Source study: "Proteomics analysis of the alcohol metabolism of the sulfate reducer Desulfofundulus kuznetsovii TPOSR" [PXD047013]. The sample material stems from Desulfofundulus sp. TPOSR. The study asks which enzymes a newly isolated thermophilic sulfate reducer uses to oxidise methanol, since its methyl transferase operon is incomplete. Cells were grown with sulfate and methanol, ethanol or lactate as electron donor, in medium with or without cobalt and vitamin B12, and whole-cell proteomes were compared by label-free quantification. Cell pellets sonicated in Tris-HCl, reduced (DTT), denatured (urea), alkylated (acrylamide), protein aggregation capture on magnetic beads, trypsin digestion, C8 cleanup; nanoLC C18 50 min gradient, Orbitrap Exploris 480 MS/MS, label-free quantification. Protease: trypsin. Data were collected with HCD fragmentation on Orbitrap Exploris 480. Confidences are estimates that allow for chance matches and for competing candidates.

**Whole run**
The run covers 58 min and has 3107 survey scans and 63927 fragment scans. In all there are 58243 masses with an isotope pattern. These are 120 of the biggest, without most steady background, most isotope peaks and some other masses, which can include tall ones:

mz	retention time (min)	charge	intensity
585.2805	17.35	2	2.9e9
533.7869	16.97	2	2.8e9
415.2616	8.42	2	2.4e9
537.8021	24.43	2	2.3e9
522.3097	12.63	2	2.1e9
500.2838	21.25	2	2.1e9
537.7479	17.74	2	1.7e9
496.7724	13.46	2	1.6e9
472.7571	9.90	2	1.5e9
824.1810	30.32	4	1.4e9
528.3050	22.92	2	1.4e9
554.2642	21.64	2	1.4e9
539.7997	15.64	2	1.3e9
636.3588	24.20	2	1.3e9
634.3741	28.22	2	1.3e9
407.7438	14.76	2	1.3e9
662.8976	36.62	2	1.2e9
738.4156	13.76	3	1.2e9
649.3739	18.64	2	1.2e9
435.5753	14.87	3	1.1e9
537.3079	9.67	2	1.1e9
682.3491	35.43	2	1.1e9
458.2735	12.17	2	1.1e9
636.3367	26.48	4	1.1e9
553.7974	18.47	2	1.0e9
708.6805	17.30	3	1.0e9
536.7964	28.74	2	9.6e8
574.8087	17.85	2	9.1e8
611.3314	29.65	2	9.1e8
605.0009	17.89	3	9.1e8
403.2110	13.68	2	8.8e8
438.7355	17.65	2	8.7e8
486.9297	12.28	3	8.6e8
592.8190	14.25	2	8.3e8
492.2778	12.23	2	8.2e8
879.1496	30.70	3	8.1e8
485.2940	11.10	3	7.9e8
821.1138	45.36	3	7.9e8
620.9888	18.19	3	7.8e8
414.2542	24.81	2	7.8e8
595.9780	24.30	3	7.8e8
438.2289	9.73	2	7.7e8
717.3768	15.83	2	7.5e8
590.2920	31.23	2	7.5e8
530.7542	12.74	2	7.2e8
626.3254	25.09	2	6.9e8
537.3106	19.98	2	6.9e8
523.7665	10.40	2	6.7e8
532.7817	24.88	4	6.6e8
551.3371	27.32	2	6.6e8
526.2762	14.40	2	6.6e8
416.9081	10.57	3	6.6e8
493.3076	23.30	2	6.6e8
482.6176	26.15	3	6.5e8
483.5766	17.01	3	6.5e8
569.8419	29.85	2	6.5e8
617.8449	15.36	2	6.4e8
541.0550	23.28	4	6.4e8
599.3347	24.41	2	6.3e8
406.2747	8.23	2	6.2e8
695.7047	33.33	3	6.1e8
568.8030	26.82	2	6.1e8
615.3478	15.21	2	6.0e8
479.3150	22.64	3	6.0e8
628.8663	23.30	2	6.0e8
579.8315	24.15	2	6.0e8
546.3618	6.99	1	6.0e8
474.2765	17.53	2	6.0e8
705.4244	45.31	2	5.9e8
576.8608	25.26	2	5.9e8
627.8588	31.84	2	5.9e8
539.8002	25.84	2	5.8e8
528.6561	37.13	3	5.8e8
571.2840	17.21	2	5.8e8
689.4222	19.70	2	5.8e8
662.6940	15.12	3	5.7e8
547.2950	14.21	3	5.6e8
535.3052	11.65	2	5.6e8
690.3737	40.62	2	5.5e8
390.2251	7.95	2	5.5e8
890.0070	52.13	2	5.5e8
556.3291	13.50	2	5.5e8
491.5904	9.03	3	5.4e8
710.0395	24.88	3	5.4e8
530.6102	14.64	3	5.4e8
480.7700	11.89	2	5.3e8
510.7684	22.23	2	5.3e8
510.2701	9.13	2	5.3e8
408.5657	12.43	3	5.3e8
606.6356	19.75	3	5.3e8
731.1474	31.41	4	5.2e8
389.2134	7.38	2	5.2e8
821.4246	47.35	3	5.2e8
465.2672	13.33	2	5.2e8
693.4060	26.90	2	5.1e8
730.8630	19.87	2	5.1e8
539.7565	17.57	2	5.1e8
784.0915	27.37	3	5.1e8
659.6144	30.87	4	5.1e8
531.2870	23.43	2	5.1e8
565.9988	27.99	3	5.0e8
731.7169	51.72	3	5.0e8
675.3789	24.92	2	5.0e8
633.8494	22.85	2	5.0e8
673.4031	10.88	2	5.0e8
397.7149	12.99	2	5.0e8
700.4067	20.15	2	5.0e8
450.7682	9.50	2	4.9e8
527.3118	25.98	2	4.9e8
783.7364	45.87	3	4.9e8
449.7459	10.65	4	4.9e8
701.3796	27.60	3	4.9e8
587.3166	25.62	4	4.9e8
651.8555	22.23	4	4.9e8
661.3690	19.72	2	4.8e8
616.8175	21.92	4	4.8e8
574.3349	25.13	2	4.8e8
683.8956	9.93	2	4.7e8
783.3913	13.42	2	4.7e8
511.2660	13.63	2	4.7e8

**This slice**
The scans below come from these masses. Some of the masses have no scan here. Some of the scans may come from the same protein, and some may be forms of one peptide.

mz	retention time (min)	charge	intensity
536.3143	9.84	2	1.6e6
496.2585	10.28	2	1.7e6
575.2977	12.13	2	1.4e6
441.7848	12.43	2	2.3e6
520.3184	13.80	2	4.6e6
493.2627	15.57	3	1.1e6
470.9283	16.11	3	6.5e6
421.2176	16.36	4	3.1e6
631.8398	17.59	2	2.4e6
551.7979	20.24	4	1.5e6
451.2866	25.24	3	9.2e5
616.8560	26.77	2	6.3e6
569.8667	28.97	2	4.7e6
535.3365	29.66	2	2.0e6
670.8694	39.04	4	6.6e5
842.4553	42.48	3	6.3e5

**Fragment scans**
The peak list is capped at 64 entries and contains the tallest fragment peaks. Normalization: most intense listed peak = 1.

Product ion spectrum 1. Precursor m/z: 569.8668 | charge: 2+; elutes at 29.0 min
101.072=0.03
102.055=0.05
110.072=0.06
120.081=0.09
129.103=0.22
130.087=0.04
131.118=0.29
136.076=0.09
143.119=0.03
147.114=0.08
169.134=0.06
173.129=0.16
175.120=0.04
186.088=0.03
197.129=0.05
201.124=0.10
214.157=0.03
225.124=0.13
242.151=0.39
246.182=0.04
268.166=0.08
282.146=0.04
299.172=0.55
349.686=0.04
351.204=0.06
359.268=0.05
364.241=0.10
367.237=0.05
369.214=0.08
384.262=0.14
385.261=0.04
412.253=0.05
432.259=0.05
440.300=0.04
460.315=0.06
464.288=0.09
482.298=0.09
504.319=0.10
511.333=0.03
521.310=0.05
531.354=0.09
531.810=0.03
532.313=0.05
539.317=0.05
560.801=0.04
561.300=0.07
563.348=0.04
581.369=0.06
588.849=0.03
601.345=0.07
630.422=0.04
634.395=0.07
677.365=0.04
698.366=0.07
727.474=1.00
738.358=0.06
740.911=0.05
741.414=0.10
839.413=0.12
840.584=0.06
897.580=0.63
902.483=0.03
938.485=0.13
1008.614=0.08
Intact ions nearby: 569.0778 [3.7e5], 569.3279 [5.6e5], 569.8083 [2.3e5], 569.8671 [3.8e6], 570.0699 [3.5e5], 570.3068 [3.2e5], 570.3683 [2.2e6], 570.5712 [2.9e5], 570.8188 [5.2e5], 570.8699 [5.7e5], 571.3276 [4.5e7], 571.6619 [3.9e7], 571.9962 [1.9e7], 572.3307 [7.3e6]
Top hit: LQGLPVATIVK
ID confidence: secure, 99%
Runners-up: n/a
Protein: Dihydroorotase (pyrC, A0A1M6BSX6, Desulfofundulus thermosubterraneus)
What each peak is:
| m/z | ion |
|---|---|
| 147.11 | y1 |
| 246.18 | y2 |
| 359.27 | y3 |
| 460.32 | y4 |
| 531.35 | y5 |
| 630.42 | y6 |
| 727.47 | y7 |
| 364.24 | y7 2+ |
| 897.58 | y9 |
| 242.15 | b2 |
| 299.17 | b3 |
| 412.25 | b4 |
| 129.10 | y1-H2O |
| 130.09 | y1-NH3 |
| 1008.61 | y10-NH3 |
| 504.32 | y10-H2O 2+ |
| 225.12 | b2-NH3 |
| 282.15 | b3-NH3 |
| 214.16 | a2 |
| 384.26 | a4 |
| 169.13 | internal PV-CO |
| 186.09 | internal QG |
| 197.13 | internal PV |
| 268.17 | internal GLP |
| 367.24 | internal GLPV |
| 369.21 | internal PVAT |
| 482.30 | internal PVATI |
| 581.37 | internal PVATIV |
| 101.07 | imm Q |

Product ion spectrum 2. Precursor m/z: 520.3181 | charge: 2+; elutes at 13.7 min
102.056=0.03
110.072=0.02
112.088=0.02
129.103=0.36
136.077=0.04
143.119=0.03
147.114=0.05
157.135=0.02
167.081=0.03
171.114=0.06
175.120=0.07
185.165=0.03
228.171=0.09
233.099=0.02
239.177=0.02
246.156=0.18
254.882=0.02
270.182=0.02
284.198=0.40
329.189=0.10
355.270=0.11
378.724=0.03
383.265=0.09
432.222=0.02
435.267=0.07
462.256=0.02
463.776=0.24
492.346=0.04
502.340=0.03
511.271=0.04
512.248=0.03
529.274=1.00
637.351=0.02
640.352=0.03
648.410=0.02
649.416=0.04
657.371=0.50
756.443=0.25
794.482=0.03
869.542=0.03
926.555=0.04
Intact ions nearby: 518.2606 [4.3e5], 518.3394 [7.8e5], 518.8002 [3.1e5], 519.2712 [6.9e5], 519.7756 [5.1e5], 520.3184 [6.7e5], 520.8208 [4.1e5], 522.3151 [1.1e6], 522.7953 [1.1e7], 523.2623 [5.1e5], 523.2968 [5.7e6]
Top hit: LGLVKPGEAR
ID confidence: secure, 99%
Runners-up: n/a
Protein: Cell division protein FtsL (SAMN02745219_01040, A0A1M6DX71, Desulfofundulus thermosubterraneus)
What each peak is:
| m/z | ion |
|---|---|
| 175.12 | y1 |
| 246.16 | y2 |
| 432.22 | y4 |
| 529.27 | y5 |
| 657.37 | y6 |
| 329.19 | y6 2+ |
| 756.44 | y7 |
| 378.72 | y7 2+ |
| 435.27 | y8 2+ |
| 926.56 | y9 |
| 463.78 | y9 2+ |
| 171.11 | b2 |
| 284.20 | b3 |
| 383.27 | b4 |
| 794.48 | b8 |
| 511.27 | y5-H2O |
| 512.25 | y5-NH3 |
| 640.35 | y6-NH3 |
| 648.41 | b7-NH3 |
| 143.12 | a2 |
| 355.27 | a4 |
| 228.17 | internal VK |
| 270.18 | internal GLV |
| 102.06 | imm E |
| 112.09 | imm R-NH3 |

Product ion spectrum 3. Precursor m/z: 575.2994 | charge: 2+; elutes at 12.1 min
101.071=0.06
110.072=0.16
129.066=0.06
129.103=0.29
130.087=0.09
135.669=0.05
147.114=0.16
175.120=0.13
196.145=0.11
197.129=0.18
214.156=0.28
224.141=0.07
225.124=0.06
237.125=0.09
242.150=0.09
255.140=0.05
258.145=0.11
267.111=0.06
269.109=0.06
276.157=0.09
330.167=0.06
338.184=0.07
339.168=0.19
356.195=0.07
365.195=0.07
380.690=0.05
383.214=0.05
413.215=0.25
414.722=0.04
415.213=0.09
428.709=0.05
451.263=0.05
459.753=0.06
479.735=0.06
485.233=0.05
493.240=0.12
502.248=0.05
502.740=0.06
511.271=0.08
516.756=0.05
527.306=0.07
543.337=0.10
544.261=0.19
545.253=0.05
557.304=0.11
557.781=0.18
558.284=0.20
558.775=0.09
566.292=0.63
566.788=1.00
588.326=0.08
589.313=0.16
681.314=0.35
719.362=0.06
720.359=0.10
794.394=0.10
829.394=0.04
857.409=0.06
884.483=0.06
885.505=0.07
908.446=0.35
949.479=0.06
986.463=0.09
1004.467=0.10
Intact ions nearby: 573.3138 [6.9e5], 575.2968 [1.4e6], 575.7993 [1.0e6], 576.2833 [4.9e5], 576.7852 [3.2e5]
Top hit: QINLHMHEK
ID confidence: favoured, 80%
Runners-up: QLNLHMHEK [outside chance, 15%]
The I/L forms fit the peaks equally well.
Protein: Uncharacterized protein (GFC01_11820, A0A6N7IS86, Desulfofundulus thermobenzoicus)
What each peak is, taking the likeliest candidate:
| m/z | ion |
|---|---|
| 147.11 | y1 |
| 276.16 | y2 |
| 413.22 | y3 |
| 544.26 | y4 |
| 681.31 | y5 |
| 794.39 | y6 |
| 908.45 | y7 |
| 511.27 | y8 2+ |
| 242.15 | b2 |
| 356.20 | b3 |
| 502.25 | b8 2+ |
| 129.10 | y1-H2O |
| 130.09 | y1-NH3 |
| 258.15 | y2-H2O |
| 224.14 | b2-H2O |
| 225.12 | b2-NH3 |
| 338.18 | b3-H2O |
| 339.17 | b3-NH3 |
| 451.26 | b4-H2O |
| 588.33 | b5-H2O |
| 589.31 | b5-NH3 |
| 719.36 | b6-H2O |
| 720.36 | b6-NH3 |
| 857.41 | b7-NH3 |
| 428.71 | b7-H2O 2+ |
| 986.46 | b8-NH3 |
| 493.24 | b8-H2O 2+ |
| 101.07 | a1 |
| 214.16 | a2 |
| 566.29 | prec-H2O 2+ |
| 566.79 | prec-NH3 2+ |
| 267.11 | internal HE |
| 269.11 | internal HM |
| 365.20 | internal NLH |
| 110.07 | imm H |

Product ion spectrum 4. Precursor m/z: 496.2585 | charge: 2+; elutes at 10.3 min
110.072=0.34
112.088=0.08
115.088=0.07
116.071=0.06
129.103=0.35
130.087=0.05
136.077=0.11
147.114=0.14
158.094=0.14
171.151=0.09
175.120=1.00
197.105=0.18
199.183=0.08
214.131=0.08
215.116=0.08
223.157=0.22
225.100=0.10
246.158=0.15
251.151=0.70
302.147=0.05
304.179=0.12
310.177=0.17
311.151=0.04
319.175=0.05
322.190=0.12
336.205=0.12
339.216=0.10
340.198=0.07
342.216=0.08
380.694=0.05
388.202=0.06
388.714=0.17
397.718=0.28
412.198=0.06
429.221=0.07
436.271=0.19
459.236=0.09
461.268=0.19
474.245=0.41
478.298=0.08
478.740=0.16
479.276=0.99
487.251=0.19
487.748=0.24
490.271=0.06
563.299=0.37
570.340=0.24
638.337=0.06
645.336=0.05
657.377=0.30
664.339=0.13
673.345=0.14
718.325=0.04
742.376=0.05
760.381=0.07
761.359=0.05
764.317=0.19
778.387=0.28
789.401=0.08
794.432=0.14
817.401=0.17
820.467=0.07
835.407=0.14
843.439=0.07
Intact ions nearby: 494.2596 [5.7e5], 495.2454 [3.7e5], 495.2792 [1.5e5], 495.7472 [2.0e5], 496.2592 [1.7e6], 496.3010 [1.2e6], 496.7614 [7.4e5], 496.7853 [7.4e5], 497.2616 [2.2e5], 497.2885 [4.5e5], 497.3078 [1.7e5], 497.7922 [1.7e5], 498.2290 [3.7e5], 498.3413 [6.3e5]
Top hit: GRNTPFSGR
ID confidence: secure, 99%
Runners-up: n/a
Protein: Dihydroorotase (pyrC, A0A1M6BSX6, Desulfofundulus thermosubterraneus)
What each peak is:
| m/z | ion |
|---|---|
| 175.12 | y1 |
| 319.18 | y3 |
| 563.30 | y5 |
| 664.34 | y6 |
| 778.39 | y7 |
| 214.13 | b2 |
| 429.22 | b4 |
| 215.12 | b4 2+ |
| 673.35 | b6 |
| 760.38 | b7 |
| 380.69 | b7 2+ |
| 817.40 | b8 |
| 158.09 | y1-NH3 |
| 302.15 | y3-NH3 |
| 761.36 | y7-NH3 |
| 459.24 | y8-NH3 2+ |
| 197.11 | b2-NH3 |
| 311.15 | b3-NH3 |
| 412.20 | b4-NH3 |
| 742.38 | b7-H2O |
| 789.40 | a8 |
| 487.25 | prec-H2O 2+ |
| 487.75 | prec-NH3 2+ |
| 112.09 | imm R-NH3 |

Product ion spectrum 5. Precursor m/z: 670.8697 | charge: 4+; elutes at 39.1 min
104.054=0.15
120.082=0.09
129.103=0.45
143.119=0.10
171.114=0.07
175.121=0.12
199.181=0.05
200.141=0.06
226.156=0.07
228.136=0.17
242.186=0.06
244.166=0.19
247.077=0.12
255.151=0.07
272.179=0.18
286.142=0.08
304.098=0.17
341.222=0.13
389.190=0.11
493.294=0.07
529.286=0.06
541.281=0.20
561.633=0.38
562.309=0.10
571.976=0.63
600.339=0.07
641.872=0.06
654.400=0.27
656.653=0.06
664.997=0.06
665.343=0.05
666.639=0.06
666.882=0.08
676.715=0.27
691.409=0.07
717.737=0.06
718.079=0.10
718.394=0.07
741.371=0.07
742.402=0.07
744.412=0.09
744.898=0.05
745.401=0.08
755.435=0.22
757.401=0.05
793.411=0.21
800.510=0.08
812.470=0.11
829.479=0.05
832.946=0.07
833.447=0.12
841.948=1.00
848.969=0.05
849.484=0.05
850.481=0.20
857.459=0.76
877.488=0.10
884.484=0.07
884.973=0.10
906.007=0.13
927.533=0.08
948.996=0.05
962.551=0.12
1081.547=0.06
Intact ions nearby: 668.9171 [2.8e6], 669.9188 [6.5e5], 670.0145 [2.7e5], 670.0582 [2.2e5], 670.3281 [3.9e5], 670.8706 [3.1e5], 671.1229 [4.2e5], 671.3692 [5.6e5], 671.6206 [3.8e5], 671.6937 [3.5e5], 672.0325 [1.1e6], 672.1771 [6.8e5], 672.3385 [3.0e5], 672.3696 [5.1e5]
Top hit: MDGILNILKPPGMTSHDVVAFIRR
ID confidence: secure, 99%
Runners-up: n/a
Protein: tRNA pseudouridine synthase B (truB, A0A1M6B502, Desulfofundulus thermosubterraneus)
What each peak is:
| m/z | ion |
|---|---|
| 175.12 | y1 |
| 600.34 | y10 2+ |
| 744.90 | y13 2+ |
| 793.41 | y14 2+ |
| 529.29 | y14 3+ |
| 841.95 | y15 2+ |
| 561.63 | y15 3+ |
| 906.01 | y16 2+ |
| 962.55 | y17 2+ |
| 717.74 | y19 3+ |
| 755.44 | y20 3+ |
| 850.48 | y23 3+ |
| 247.08 | b2 |
| 304.10 | b3 |
| 757.40 | b7 |
| 641.87 | y11-H2O 2+ |
| 832.95 | y15-H2O 2+ |
| 833.45 | y15-NH3 2+ |
| 286.14 | internal DGI |
| 341.22 | internal ILN |
| 104.05 | imm M |
| 120.08 | imm F |
| 745.40 | y13 2+ isotope |

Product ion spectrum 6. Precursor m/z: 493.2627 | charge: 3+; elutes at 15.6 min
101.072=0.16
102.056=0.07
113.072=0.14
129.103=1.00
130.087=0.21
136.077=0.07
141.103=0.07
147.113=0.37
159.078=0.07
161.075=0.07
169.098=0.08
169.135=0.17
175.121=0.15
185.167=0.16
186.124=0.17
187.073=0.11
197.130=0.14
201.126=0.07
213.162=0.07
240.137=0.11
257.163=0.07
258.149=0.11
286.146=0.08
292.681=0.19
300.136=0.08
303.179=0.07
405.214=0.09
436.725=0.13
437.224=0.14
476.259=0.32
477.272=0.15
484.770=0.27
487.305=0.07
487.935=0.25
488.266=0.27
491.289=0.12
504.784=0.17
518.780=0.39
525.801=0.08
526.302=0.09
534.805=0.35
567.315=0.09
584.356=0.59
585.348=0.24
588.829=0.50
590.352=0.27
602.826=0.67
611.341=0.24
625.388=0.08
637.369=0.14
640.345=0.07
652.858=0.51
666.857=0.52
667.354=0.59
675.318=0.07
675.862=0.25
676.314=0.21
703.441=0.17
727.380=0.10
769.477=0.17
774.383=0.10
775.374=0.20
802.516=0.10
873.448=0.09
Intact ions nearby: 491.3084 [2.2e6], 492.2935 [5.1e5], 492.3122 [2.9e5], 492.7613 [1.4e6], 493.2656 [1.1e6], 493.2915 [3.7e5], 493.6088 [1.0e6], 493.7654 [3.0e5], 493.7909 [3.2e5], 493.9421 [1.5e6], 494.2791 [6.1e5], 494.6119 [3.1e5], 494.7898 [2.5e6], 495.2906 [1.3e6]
Top hit: none found

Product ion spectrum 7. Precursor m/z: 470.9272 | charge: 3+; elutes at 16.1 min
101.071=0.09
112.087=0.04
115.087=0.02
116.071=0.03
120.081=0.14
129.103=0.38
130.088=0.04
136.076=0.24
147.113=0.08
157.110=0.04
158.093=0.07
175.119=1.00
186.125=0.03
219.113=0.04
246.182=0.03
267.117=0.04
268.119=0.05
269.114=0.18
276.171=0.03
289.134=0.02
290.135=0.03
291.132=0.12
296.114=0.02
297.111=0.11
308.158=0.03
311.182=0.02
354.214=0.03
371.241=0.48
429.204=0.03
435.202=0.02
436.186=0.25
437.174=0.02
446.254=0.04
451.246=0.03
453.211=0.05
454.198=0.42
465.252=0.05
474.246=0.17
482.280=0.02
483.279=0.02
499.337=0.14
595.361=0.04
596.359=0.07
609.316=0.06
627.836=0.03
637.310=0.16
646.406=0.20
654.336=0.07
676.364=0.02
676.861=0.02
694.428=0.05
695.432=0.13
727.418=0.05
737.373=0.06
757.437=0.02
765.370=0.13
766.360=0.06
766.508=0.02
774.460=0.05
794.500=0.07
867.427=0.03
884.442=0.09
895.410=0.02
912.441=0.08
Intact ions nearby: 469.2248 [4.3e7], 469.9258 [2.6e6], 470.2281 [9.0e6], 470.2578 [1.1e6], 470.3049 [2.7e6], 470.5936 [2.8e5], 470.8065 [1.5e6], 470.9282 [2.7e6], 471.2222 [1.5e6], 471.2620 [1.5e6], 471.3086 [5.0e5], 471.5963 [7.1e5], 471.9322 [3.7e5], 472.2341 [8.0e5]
Top hit: RPGYYQFKPVR
ID confidence: secure, 99%
Runners-up: n/a
Protein: tRNA pseudouridine synthase B (truB, A0A1M6B502, Desulfofundulus thermosubterraneus)
What each peak is:
| m/z | ion |
|---|---|
| 175.12 | y1 |
| 371.24 | y3 |
| 186.13 | y3 2+ |
| 499.34 | y4 |
| 646.41 | y5 |
| 774.46 | y6 |
| 627.84 | y10 2+ |
| 311.18 | b3 |
| 474.25 | b4 |
| 637.31 | b5 |
| 765.37 | b6 |
| 912.44 | b7 |
| 157.11 | y1-H2O |
| 158.09 | y1-NH3 |
| 354.21 | y3-NH3 |
| 757.44 | y6-NH3 |
| 895.41 | b7-NH3 |
| 446.25 | a4 |
| 609.32 | a5 |
| 737.37 | a6 |
| 884.44 | a7 |
| 465.25 | prec-NH3 3+ |
| 276.17 | internal FK |
| 101.07 | imm Q |
| 112.09 | imm R-NH3 |
| 120.08 | imm F |
| 136.08 | imm Y |

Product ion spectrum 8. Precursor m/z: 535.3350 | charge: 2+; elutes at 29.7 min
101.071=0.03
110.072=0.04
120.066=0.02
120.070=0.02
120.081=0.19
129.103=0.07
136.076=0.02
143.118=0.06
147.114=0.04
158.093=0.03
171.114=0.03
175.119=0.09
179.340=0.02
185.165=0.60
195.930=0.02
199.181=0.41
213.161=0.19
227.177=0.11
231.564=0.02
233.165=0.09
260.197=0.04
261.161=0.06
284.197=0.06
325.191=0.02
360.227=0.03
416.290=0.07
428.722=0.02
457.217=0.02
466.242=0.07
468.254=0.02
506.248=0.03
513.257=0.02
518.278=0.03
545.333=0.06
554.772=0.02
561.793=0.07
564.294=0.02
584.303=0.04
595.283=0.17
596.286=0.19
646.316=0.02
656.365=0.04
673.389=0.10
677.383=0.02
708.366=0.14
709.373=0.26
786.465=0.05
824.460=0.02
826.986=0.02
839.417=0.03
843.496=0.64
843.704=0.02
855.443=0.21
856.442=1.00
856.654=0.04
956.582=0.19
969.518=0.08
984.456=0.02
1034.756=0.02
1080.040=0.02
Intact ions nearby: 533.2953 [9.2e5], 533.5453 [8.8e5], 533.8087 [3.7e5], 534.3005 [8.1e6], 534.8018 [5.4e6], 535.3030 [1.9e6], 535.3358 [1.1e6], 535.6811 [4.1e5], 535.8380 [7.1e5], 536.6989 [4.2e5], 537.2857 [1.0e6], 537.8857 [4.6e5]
Top hit: ILGLQEGVLK
ID confidence: secure, 99%
Runners-up: n/a
Protein: Dihydroorotase (pyrC, A0A1M6BSX6, Desulfofundulus thermosubterraneus)
What each peak is:
| m/z | ion |
|---|---|
| 147.11 | y1 |
| 260.20 | y2 |
| 416.29 | y4 |
| 545.33 | y5 |
| 673.39 | y6 |
| 786.47 | y7 |
| 843.50 | y8 |
| 956.58 | y9 |
| 227.18 | b2 |
| 284.20 | b3 |
| 129.10 | y1-H2O |
| 656.37 | y6-NH3 |
| 199.18 | a2 |
| 101.07 | imm Q |

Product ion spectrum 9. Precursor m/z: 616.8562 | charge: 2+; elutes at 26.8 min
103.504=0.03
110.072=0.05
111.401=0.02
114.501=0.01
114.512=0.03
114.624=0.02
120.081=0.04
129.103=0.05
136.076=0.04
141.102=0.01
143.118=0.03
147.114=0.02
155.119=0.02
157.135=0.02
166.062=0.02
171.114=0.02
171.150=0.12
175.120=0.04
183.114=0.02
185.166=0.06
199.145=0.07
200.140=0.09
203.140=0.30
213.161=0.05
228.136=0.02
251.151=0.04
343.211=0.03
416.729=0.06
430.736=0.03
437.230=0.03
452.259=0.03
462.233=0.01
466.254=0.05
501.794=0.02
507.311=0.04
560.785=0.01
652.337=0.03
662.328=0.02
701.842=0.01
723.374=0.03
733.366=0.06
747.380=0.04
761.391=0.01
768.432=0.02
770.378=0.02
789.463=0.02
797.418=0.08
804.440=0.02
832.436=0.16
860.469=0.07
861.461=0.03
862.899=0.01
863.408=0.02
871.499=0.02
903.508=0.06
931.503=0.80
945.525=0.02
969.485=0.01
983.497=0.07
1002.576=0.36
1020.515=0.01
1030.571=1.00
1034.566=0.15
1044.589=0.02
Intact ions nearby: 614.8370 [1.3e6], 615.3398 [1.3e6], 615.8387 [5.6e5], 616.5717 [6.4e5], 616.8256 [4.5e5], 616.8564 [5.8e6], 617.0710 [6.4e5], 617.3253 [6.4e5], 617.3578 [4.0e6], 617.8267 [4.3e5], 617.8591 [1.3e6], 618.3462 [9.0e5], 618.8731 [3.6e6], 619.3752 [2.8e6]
Top hit: VVYNRDLAVIA
ID confidence: secure, 99%
Runners-up: n/a
Protein: Dihydroorotase (pyrC, A0A1M6BSX6, Desulfofundulus thermosubterraneus)
What each peak is:
| m/z | ion |
|---|---|
| 203.14 | y2 |
| 871.50 | y8 |
| 1034.57 | y9 |
| 199.15 | b2 |
| 747.38 | b6 |
| 860.47 | b7 |
| 430.74 | b7 2+ |
| 931.50 | b8 |
| 466.25 | b8 2+ |
| 1030.57 | b9 |
| 171.15 | a2 |
| 903.51 | a8 |
| 1002.58 | a9 |
| 143.12 | internal AV-CO |
| 171.11 | internal AV |
| 185.17 | internal VI-CO |
| 213.16 | internal VI |
| 136.08 | imm Y |

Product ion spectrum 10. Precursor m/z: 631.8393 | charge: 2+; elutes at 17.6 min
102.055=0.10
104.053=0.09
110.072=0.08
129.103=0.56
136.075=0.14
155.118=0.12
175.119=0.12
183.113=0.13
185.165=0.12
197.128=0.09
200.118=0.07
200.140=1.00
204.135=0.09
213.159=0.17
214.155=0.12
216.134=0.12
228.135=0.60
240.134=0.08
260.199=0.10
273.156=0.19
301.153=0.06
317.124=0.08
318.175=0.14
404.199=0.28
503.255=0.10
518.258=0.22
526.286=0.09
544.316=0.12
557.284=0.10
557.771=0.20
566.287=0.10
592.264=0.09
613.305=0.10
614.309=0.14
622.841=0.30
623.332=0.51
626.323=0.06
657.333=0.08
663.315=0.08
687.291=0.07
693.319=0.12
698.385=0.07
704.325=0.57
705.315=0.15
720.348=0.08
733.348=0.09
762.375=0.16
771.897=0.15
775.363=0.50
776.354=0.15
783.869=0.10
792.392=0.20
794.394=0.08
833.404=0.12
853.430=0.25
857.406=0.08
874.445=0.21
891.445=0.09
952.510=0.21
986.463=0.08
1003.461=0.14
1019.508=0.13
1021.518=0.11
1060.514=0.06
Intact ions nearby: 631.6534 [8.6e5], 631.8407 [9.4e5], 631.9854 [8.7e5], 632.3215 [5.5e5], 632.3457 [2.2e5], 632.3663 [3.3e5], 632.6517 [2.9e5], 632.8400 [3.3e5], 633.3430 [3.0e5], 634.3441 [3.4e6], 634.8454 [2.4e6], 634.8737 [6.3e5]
Top hit: QINLHMHEKL
ID confidence: uncertain, 50%
Runners-up: QLNLHMHEKL [uncertain, 50%]
The I/L forms fit the peaks equally well.
Protein: Uncharacterized protein (GFC01_11820, A0A6N7IS86, Desulfofundulus thermobenzoicus)
What each peak is, taking the likeliest candidate:
| m/z | ion |
|---|---|
| 260.20 | y2 |
| 526.29 | y4 |
| 657.33 | y5 |
| 794.39 | y6 |
| 1021.52 | y8 |
| 874.45 | b7 |
| 1003.46 | b8 |
| 566.29 | b9 2+ |
| 720.35 | b6-NH3 |
| 857.41 | b7-NH3 |
| 986.46 | b8-NH3 |
| 557.28 | b9-H2O 2+ |
| 557.77 | b9-NH3 2+ |
| 214.16 | a2 |
| 622.84 | prec-H2O 2+ |
| 623.33 | prec-NH3 2+ |
| 102.06 | imm E |
| 104.05 | imm M |
| 110.07 | imm H |

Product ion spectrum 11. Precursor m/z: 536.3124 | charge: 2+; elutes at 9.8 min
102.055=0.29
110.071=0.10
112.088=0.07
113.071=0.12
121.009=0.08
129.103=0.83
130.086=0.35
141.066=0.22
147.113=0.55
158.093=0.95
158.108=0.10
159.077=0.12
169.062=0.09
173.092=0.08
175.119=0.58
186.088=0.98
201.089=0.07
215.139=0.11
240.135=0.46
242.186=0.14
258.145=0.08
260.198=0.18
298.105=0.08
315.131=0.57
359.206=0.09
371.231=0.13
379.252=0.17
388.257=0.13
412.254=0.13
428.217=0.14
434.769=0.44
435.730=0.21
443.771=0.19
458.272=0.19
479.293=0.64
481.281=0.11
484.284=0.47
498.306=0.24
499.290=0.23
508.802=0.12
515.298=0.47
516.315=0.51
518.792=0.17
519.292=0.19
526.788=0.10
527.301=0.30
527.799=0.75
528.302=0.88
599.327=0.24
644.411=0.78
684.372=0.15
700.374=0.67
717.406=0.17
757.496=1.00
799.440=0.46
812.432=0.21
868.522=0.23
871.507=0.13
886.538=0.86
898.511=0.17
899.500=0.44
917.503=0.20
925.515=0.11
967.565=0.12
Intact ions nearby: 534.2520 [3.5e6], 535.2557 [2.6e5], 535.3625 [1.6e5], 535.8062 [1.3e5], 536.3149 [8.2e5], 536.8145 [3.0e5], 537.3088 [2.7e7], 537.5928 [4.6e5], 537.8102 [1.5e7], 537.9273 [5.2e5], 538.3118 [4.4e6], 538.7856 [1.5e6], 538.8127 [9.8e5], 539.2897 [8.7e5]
Top hit: NAELKQQLK
ID confidence: secure, 99%
Runners-up: n/a
Protein: Cell division protein FtsL (SAMN02745219_01040, A0A1M6DX71, Desulfofundulus thermosubterraneus)
What each peak is:
| m/z | ion |
|---|---|
| 147.11 | y1 |
| 260.20 | y2 |
| 388.26 | y3 |
| 516.32 | y4 |
| 644.41 | y5 |
| 757.50 | y6 |
| 379.25 | y6 2+ |
| 886.54 | y7 |
| 443.77 | y7 2+ |
| 479.29 | y8 2+ |
| 186.09 | b2 |
| 315.13 | b3 |
| 428.22 | b4 |
| 684.37 | b6 |
| 812.43 | b7 |
| 925.52 | b8 |
| 129.10 | y1-H2O |
| 130.09 | y1-NH3 |
| 242.19 | y2-H2O |
| 371.23 | y3-NH3 |
| 498.31 | y4-H2O |
| 499.29 | y4-NH3 |
| 868.52 | y7-H2O |
| 434.77 | y7-H2O 2+ |
| 169.06 | b2-NH3 |
| 298.11 | b3-NH3 |
| 158.09 | a2 |
| 527.80 | prec-NH3 2+ |
| 173.09 | internal AE-CO |
| 201.09 | internal AE |
| 102.06 | imm E |
| 528.30 | prec-NH3 2+ isotope |

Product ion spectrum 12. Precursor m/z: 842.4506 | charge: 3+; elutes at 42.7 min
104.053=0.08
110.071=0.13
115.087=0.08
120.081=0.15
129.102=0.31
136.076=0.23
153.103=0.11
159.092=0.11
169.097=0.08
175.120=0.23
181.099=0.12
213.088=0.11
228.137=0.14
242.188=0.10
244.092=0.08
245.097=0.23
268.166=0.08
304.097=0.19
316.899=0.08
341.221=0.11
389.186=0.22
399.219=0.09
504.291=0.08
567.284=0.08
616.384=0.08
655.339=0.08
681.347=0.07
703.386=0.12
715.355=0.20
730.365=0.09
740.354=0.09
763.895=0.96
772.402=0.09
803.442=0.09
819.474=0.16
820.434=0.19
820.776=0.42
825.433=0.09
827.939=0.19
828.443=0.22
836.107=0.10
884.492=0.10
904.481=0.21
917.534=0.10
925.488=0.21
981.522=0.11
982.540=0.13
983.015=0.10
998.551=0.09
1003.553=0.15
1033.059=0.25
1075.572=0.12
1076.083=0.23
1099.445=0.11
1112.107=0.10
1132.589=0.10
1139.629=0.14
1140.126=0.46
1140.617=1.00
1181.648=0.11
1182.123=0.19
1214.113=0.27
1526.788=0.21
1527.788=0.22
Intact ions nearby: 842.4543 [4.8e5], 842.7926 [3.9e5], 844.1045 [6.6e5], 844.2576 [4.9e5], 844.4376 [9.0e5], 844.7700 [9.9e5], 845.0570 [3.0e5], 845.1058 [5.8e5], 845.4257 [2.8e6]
Top hit: MDGILN[+0.9840]ILKPPGMTSHDVVAFIR
ID confidence: probable, 85%
Runners-up: n/a
Protein: tRNA pseudouridine synthase B (truB, A0A1M6B502, Desulfofundulus thermosubterraneus)
What each peak is:
| m/z | ion |
|---|---|
| 175.12 | y1 |
| 819.47 | y7 |
| 715.36 | y13 2+ |
| 1526.79 | y14 |
| 763.90 | y14 2+ |
| 827.94 | y15 2+ |
| 884.49 | y16 2+ |
| 998.55 | y18 2+ |
| 1140.13 | y21 2+ |
| 304.10 | b3 |
| 740.35 | b7-H2O |
| 982.54 | b9-NH3 |
| 104.05 | imm M |
| 110.07 | imm H |
| 120.08 | imm F |
| 828.44 | y15 2+ isotope |
| 1527.79 | y14 isotope |

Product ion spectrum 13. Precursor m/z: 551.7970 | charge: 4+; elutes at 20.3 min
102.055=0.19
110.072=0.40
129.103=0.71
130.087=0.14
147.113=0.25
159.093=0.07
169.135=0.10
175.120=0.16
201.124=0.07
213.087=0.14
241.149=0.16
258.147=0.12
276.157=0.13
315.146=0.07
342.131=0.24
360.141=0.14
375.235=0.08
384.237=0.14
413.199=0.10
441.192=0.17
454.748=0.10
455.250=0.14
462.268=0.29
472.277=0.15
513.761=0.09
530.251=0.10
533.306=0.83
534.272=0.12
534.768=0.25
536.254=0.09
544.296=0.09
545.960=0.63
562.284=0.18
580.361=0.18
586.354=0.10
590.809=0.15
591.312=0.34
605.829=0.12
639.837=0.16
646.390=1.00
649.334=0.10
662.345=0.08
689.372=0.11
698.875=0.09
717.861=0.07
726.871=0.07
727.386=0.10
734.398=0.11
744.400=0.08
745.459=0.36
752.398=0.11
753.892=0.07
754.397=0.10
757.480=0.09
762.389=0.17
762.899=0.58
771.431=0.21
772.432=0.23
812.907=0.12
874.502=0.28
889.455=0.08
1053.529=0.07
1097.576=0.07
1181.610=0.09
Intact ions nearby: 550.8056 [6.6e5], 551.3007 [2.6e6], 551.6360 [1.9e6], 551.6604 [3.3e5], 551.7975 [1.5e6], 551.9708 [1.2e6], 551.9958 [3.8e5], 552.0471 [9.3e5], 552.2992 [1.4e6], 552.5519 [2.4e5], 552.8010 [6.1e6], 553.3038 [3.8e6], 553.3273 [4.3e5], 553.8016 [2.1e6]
Top hit: ARGVPVTAEVTPHHFTLTDR
ID confidence: secure, 99%
Runners-up: n/a
Protein: Dihydroorotase (pyrC, A0A1M6BSX6, Desulfofundulus thermosubterraneus)
What each peak is:
| m/z | ion |
|---|---|
| 175.12 | y1 |
| 752.40 | y6 |
| 889.46 | y7 |
| 513.76 | y8 2+ |
| 562.28 | y9 2+ |
| 662.35 | y11 2+ |
| 726.87 | y12 2+ |
| 762.39 | y13 2+ |
| 812.91 | y14 2+ |
| 384.24 | b4 |
| 241.15 | b5 2+ |
| 580.36 | b6 |
| 717.86 | y12-H2O 2+ |
| 102.06 | imm E |
| 110.07 | imm H |

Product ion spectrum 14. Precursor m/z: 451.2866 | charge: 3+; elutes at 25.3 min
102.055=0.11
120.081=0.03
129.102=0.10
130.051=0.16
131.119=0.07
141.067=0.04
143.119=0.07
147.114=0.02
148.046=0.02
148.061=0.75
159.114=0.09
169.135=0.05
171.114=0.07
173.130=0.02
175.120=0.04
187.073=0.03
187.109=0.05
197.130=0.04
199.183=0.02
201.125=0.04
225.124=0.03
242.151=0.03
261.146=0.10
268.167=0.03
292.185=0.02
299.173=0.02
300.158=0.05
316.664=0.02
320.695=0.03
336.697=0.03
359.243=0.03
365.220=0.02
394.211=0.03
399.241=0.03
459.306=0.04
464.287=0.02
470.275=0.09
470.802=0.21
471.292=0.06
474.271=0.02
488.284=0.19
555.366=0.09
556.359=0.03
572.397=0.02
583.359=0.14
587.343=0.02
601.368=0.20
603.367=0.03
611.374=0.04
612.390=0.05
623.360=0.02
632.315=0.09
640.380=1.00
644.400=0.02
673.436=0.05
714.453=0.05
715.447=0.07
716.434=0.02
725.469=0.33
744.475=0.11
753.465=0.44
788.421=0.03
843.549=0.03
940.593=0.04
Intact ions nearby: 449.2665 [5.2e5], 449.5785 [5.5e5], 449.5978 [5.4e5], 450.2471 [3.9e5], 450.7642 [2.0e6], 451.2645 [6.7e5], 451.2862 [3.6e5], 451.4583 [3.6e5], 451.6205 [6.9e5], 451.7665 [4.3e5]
Against scan 1, the neutral mass is about 213.12 Da heavier. Shared peaks include that scan's b2 and b3. Moved by the same mass: scan 1's y2 to 459.31 (y4 here), y3 to 572.40 (y5 here), y4 to 673.44 (y6 here), y5 to 744.48 (y7 here), y6 to 843.55 (y8 here).
Top hit: LQGLPVATIVKGR
ID confidence: probable, 90%
Runners-up: n/a
Protein: Dihydroorotase (pyrC, A0A1M6BSX6, Desulfofundulus thermosubterraneus)
What each peak is:
| m/z | ion |
|---|---|
| 175.12 | y1 |
| 459.31 | y4 |
| 572.40 | y5 |
| 673.44 | y6 |
| 744.48 | y7 |
| 843.55 | y8 |
| 940.59 | y9 |
| 470.80 | y9 2+ |
| 242.15 | b2 |
| 299.17 | b3 |
| 555.37 | y5-NH3 |
| 611.37 | y12-NH3 2+ |
| 225.12 | b2-NH3 |

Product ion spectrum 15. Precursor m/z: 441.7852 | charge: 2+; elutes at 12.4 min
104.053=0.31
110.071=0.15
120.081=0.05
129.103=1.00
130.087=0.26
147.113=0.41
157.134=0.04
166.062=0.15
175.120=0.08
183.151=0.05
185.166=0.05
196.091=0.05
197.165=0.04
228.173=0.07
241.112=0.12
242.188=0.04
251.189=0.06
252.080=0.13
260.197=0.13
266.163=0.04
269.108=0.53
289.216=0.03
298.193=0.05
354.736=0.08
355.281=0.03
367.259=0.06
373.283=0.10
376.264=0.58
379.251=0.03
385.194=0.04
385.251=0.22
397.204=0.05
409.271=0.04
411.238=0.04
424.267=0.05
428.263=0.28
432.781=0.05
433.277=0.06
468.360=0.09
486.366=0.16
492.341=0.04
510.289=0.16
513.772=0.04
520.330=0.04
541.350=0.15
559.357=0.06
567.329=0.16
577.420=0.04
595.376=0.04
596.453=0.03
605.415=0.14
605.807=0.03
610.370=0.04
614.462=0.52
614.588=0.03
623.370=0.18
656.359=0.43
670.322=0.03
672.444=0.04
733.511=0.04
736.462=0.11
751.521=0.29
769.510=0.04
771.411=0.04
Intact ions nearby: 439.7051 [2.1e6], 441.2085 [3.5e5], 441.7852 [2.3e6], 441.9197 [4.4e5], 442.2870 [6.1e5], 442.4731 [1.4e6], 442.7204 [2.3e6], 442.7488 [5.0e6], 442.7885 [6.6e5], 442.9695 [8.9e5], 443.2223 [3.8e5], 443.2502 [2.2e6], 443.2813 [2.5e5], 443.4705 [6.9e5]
Top hit: MHKLLLK
ID confidence: secure, 99%
Runners-up: n/a
Protein: Dihydroorotase (pyrC, A0A1M6BSX6, Desulfofundulus thermosubterraneus)
What each peak is:
| m/z | ion |
|---|---|
| 147.11 | y1 |
| 260.20 | y2 |
| 373.28 | y3 |
| 486.37 | y4 |
| 614.46 | y5 |
| 751.52 | y6 |
| 376.26 | y6 2+ |
| 269.11 | b2 |
| 397.20 | b3 |
| 510.29 | b4 |
| 623.37 | b5 |
| 736.46 | b6 |
| 129.10 | y1-H2O |
| 130.09 | y1-NH3 |
| 242.19 | y2-H2O |
| 241.11 | a2 |
| 595.38 | a5 |
| 432.78 | prec-H2O 2+ |
| 433.28 | prec-NH3 2+ |
| 266.16 | internal HK |
| 104.05 | imm M |
| 110.07 | imm H |

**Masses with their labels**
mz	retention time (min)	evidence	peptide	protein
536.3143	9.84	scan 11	NAELKQQLK	Cell division protein FtsL (A0A1M6DX71)
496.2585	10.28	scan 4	GRNTPFSGR	pyrC
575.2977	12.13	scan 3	QINLHMHEK (I or L uncertain)	Uncharacterized protein (A0A6N7IS86)
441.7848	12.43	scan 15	MHKLLLK	pyrC
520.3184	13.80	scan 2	LGLVKPGEAR	Cell division protein FtsL (A0A1M6DX71)
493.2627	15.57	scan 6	unassigned	-
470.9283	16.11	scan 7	RPGYYQFKPVR	truB
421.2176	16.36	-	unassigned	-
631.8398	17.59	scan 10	QINLHMHEKL (I or L uncertain)	Uncharacterized protein (A0A6N7IS86)
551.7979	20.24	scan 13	ARGVPVTAEVTPHHFTLTDR	pyrC
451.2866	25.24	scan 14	LQGLPVATIVKGR	pyrC
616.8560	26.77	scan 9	VVYNRDLAVIA	pyrC
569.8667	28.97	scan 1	LQGLPVATIVK	pyrC
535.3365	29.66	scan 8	ILGLQEGVLK	pyrC
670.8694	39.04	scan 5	MDGILNILKPPGMTSHDVVAFIRR	truB
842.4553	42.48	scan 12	MDGILN[+0.9840]ILKPPGMTSHDVVAFIR	truB

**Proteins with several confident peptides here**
- Scans 1, 4, 8, 9, 13, 14 and 15: 7 peptides of Dihydroorotase (pyrC, A0A1M6BSX6, Desulfofundulus thermosubterraneus). These scans cover residues 1-7, 248-267, 362-371, 398-406 and 408-431 of its 431 residues.
- Scans 2 and 11: 2 peptides of Cell division protein FtsL (SAMN02745219_01040, A0A1M6DX71, Desulfofundulus thermosubterraneus). These scans cover residues 63-71 and 87-96 of its 104 residues.
- Scans 3 and 10: 2 peptides of Uncharacterized protein (GFC01_11820, A0A6N7IS86, Desulfofundulus thermobenzoicus). These scans cover residues 92-101 of its 107 residues.
- Scans 5, 7 and 12: 3 peptides of tRNA pseudouridine synthase B (truB, A0A1M6B502, Desulfofundulus thermosubterraneus). These scans cover residues 1-24 and 294-304 of its 307 residues.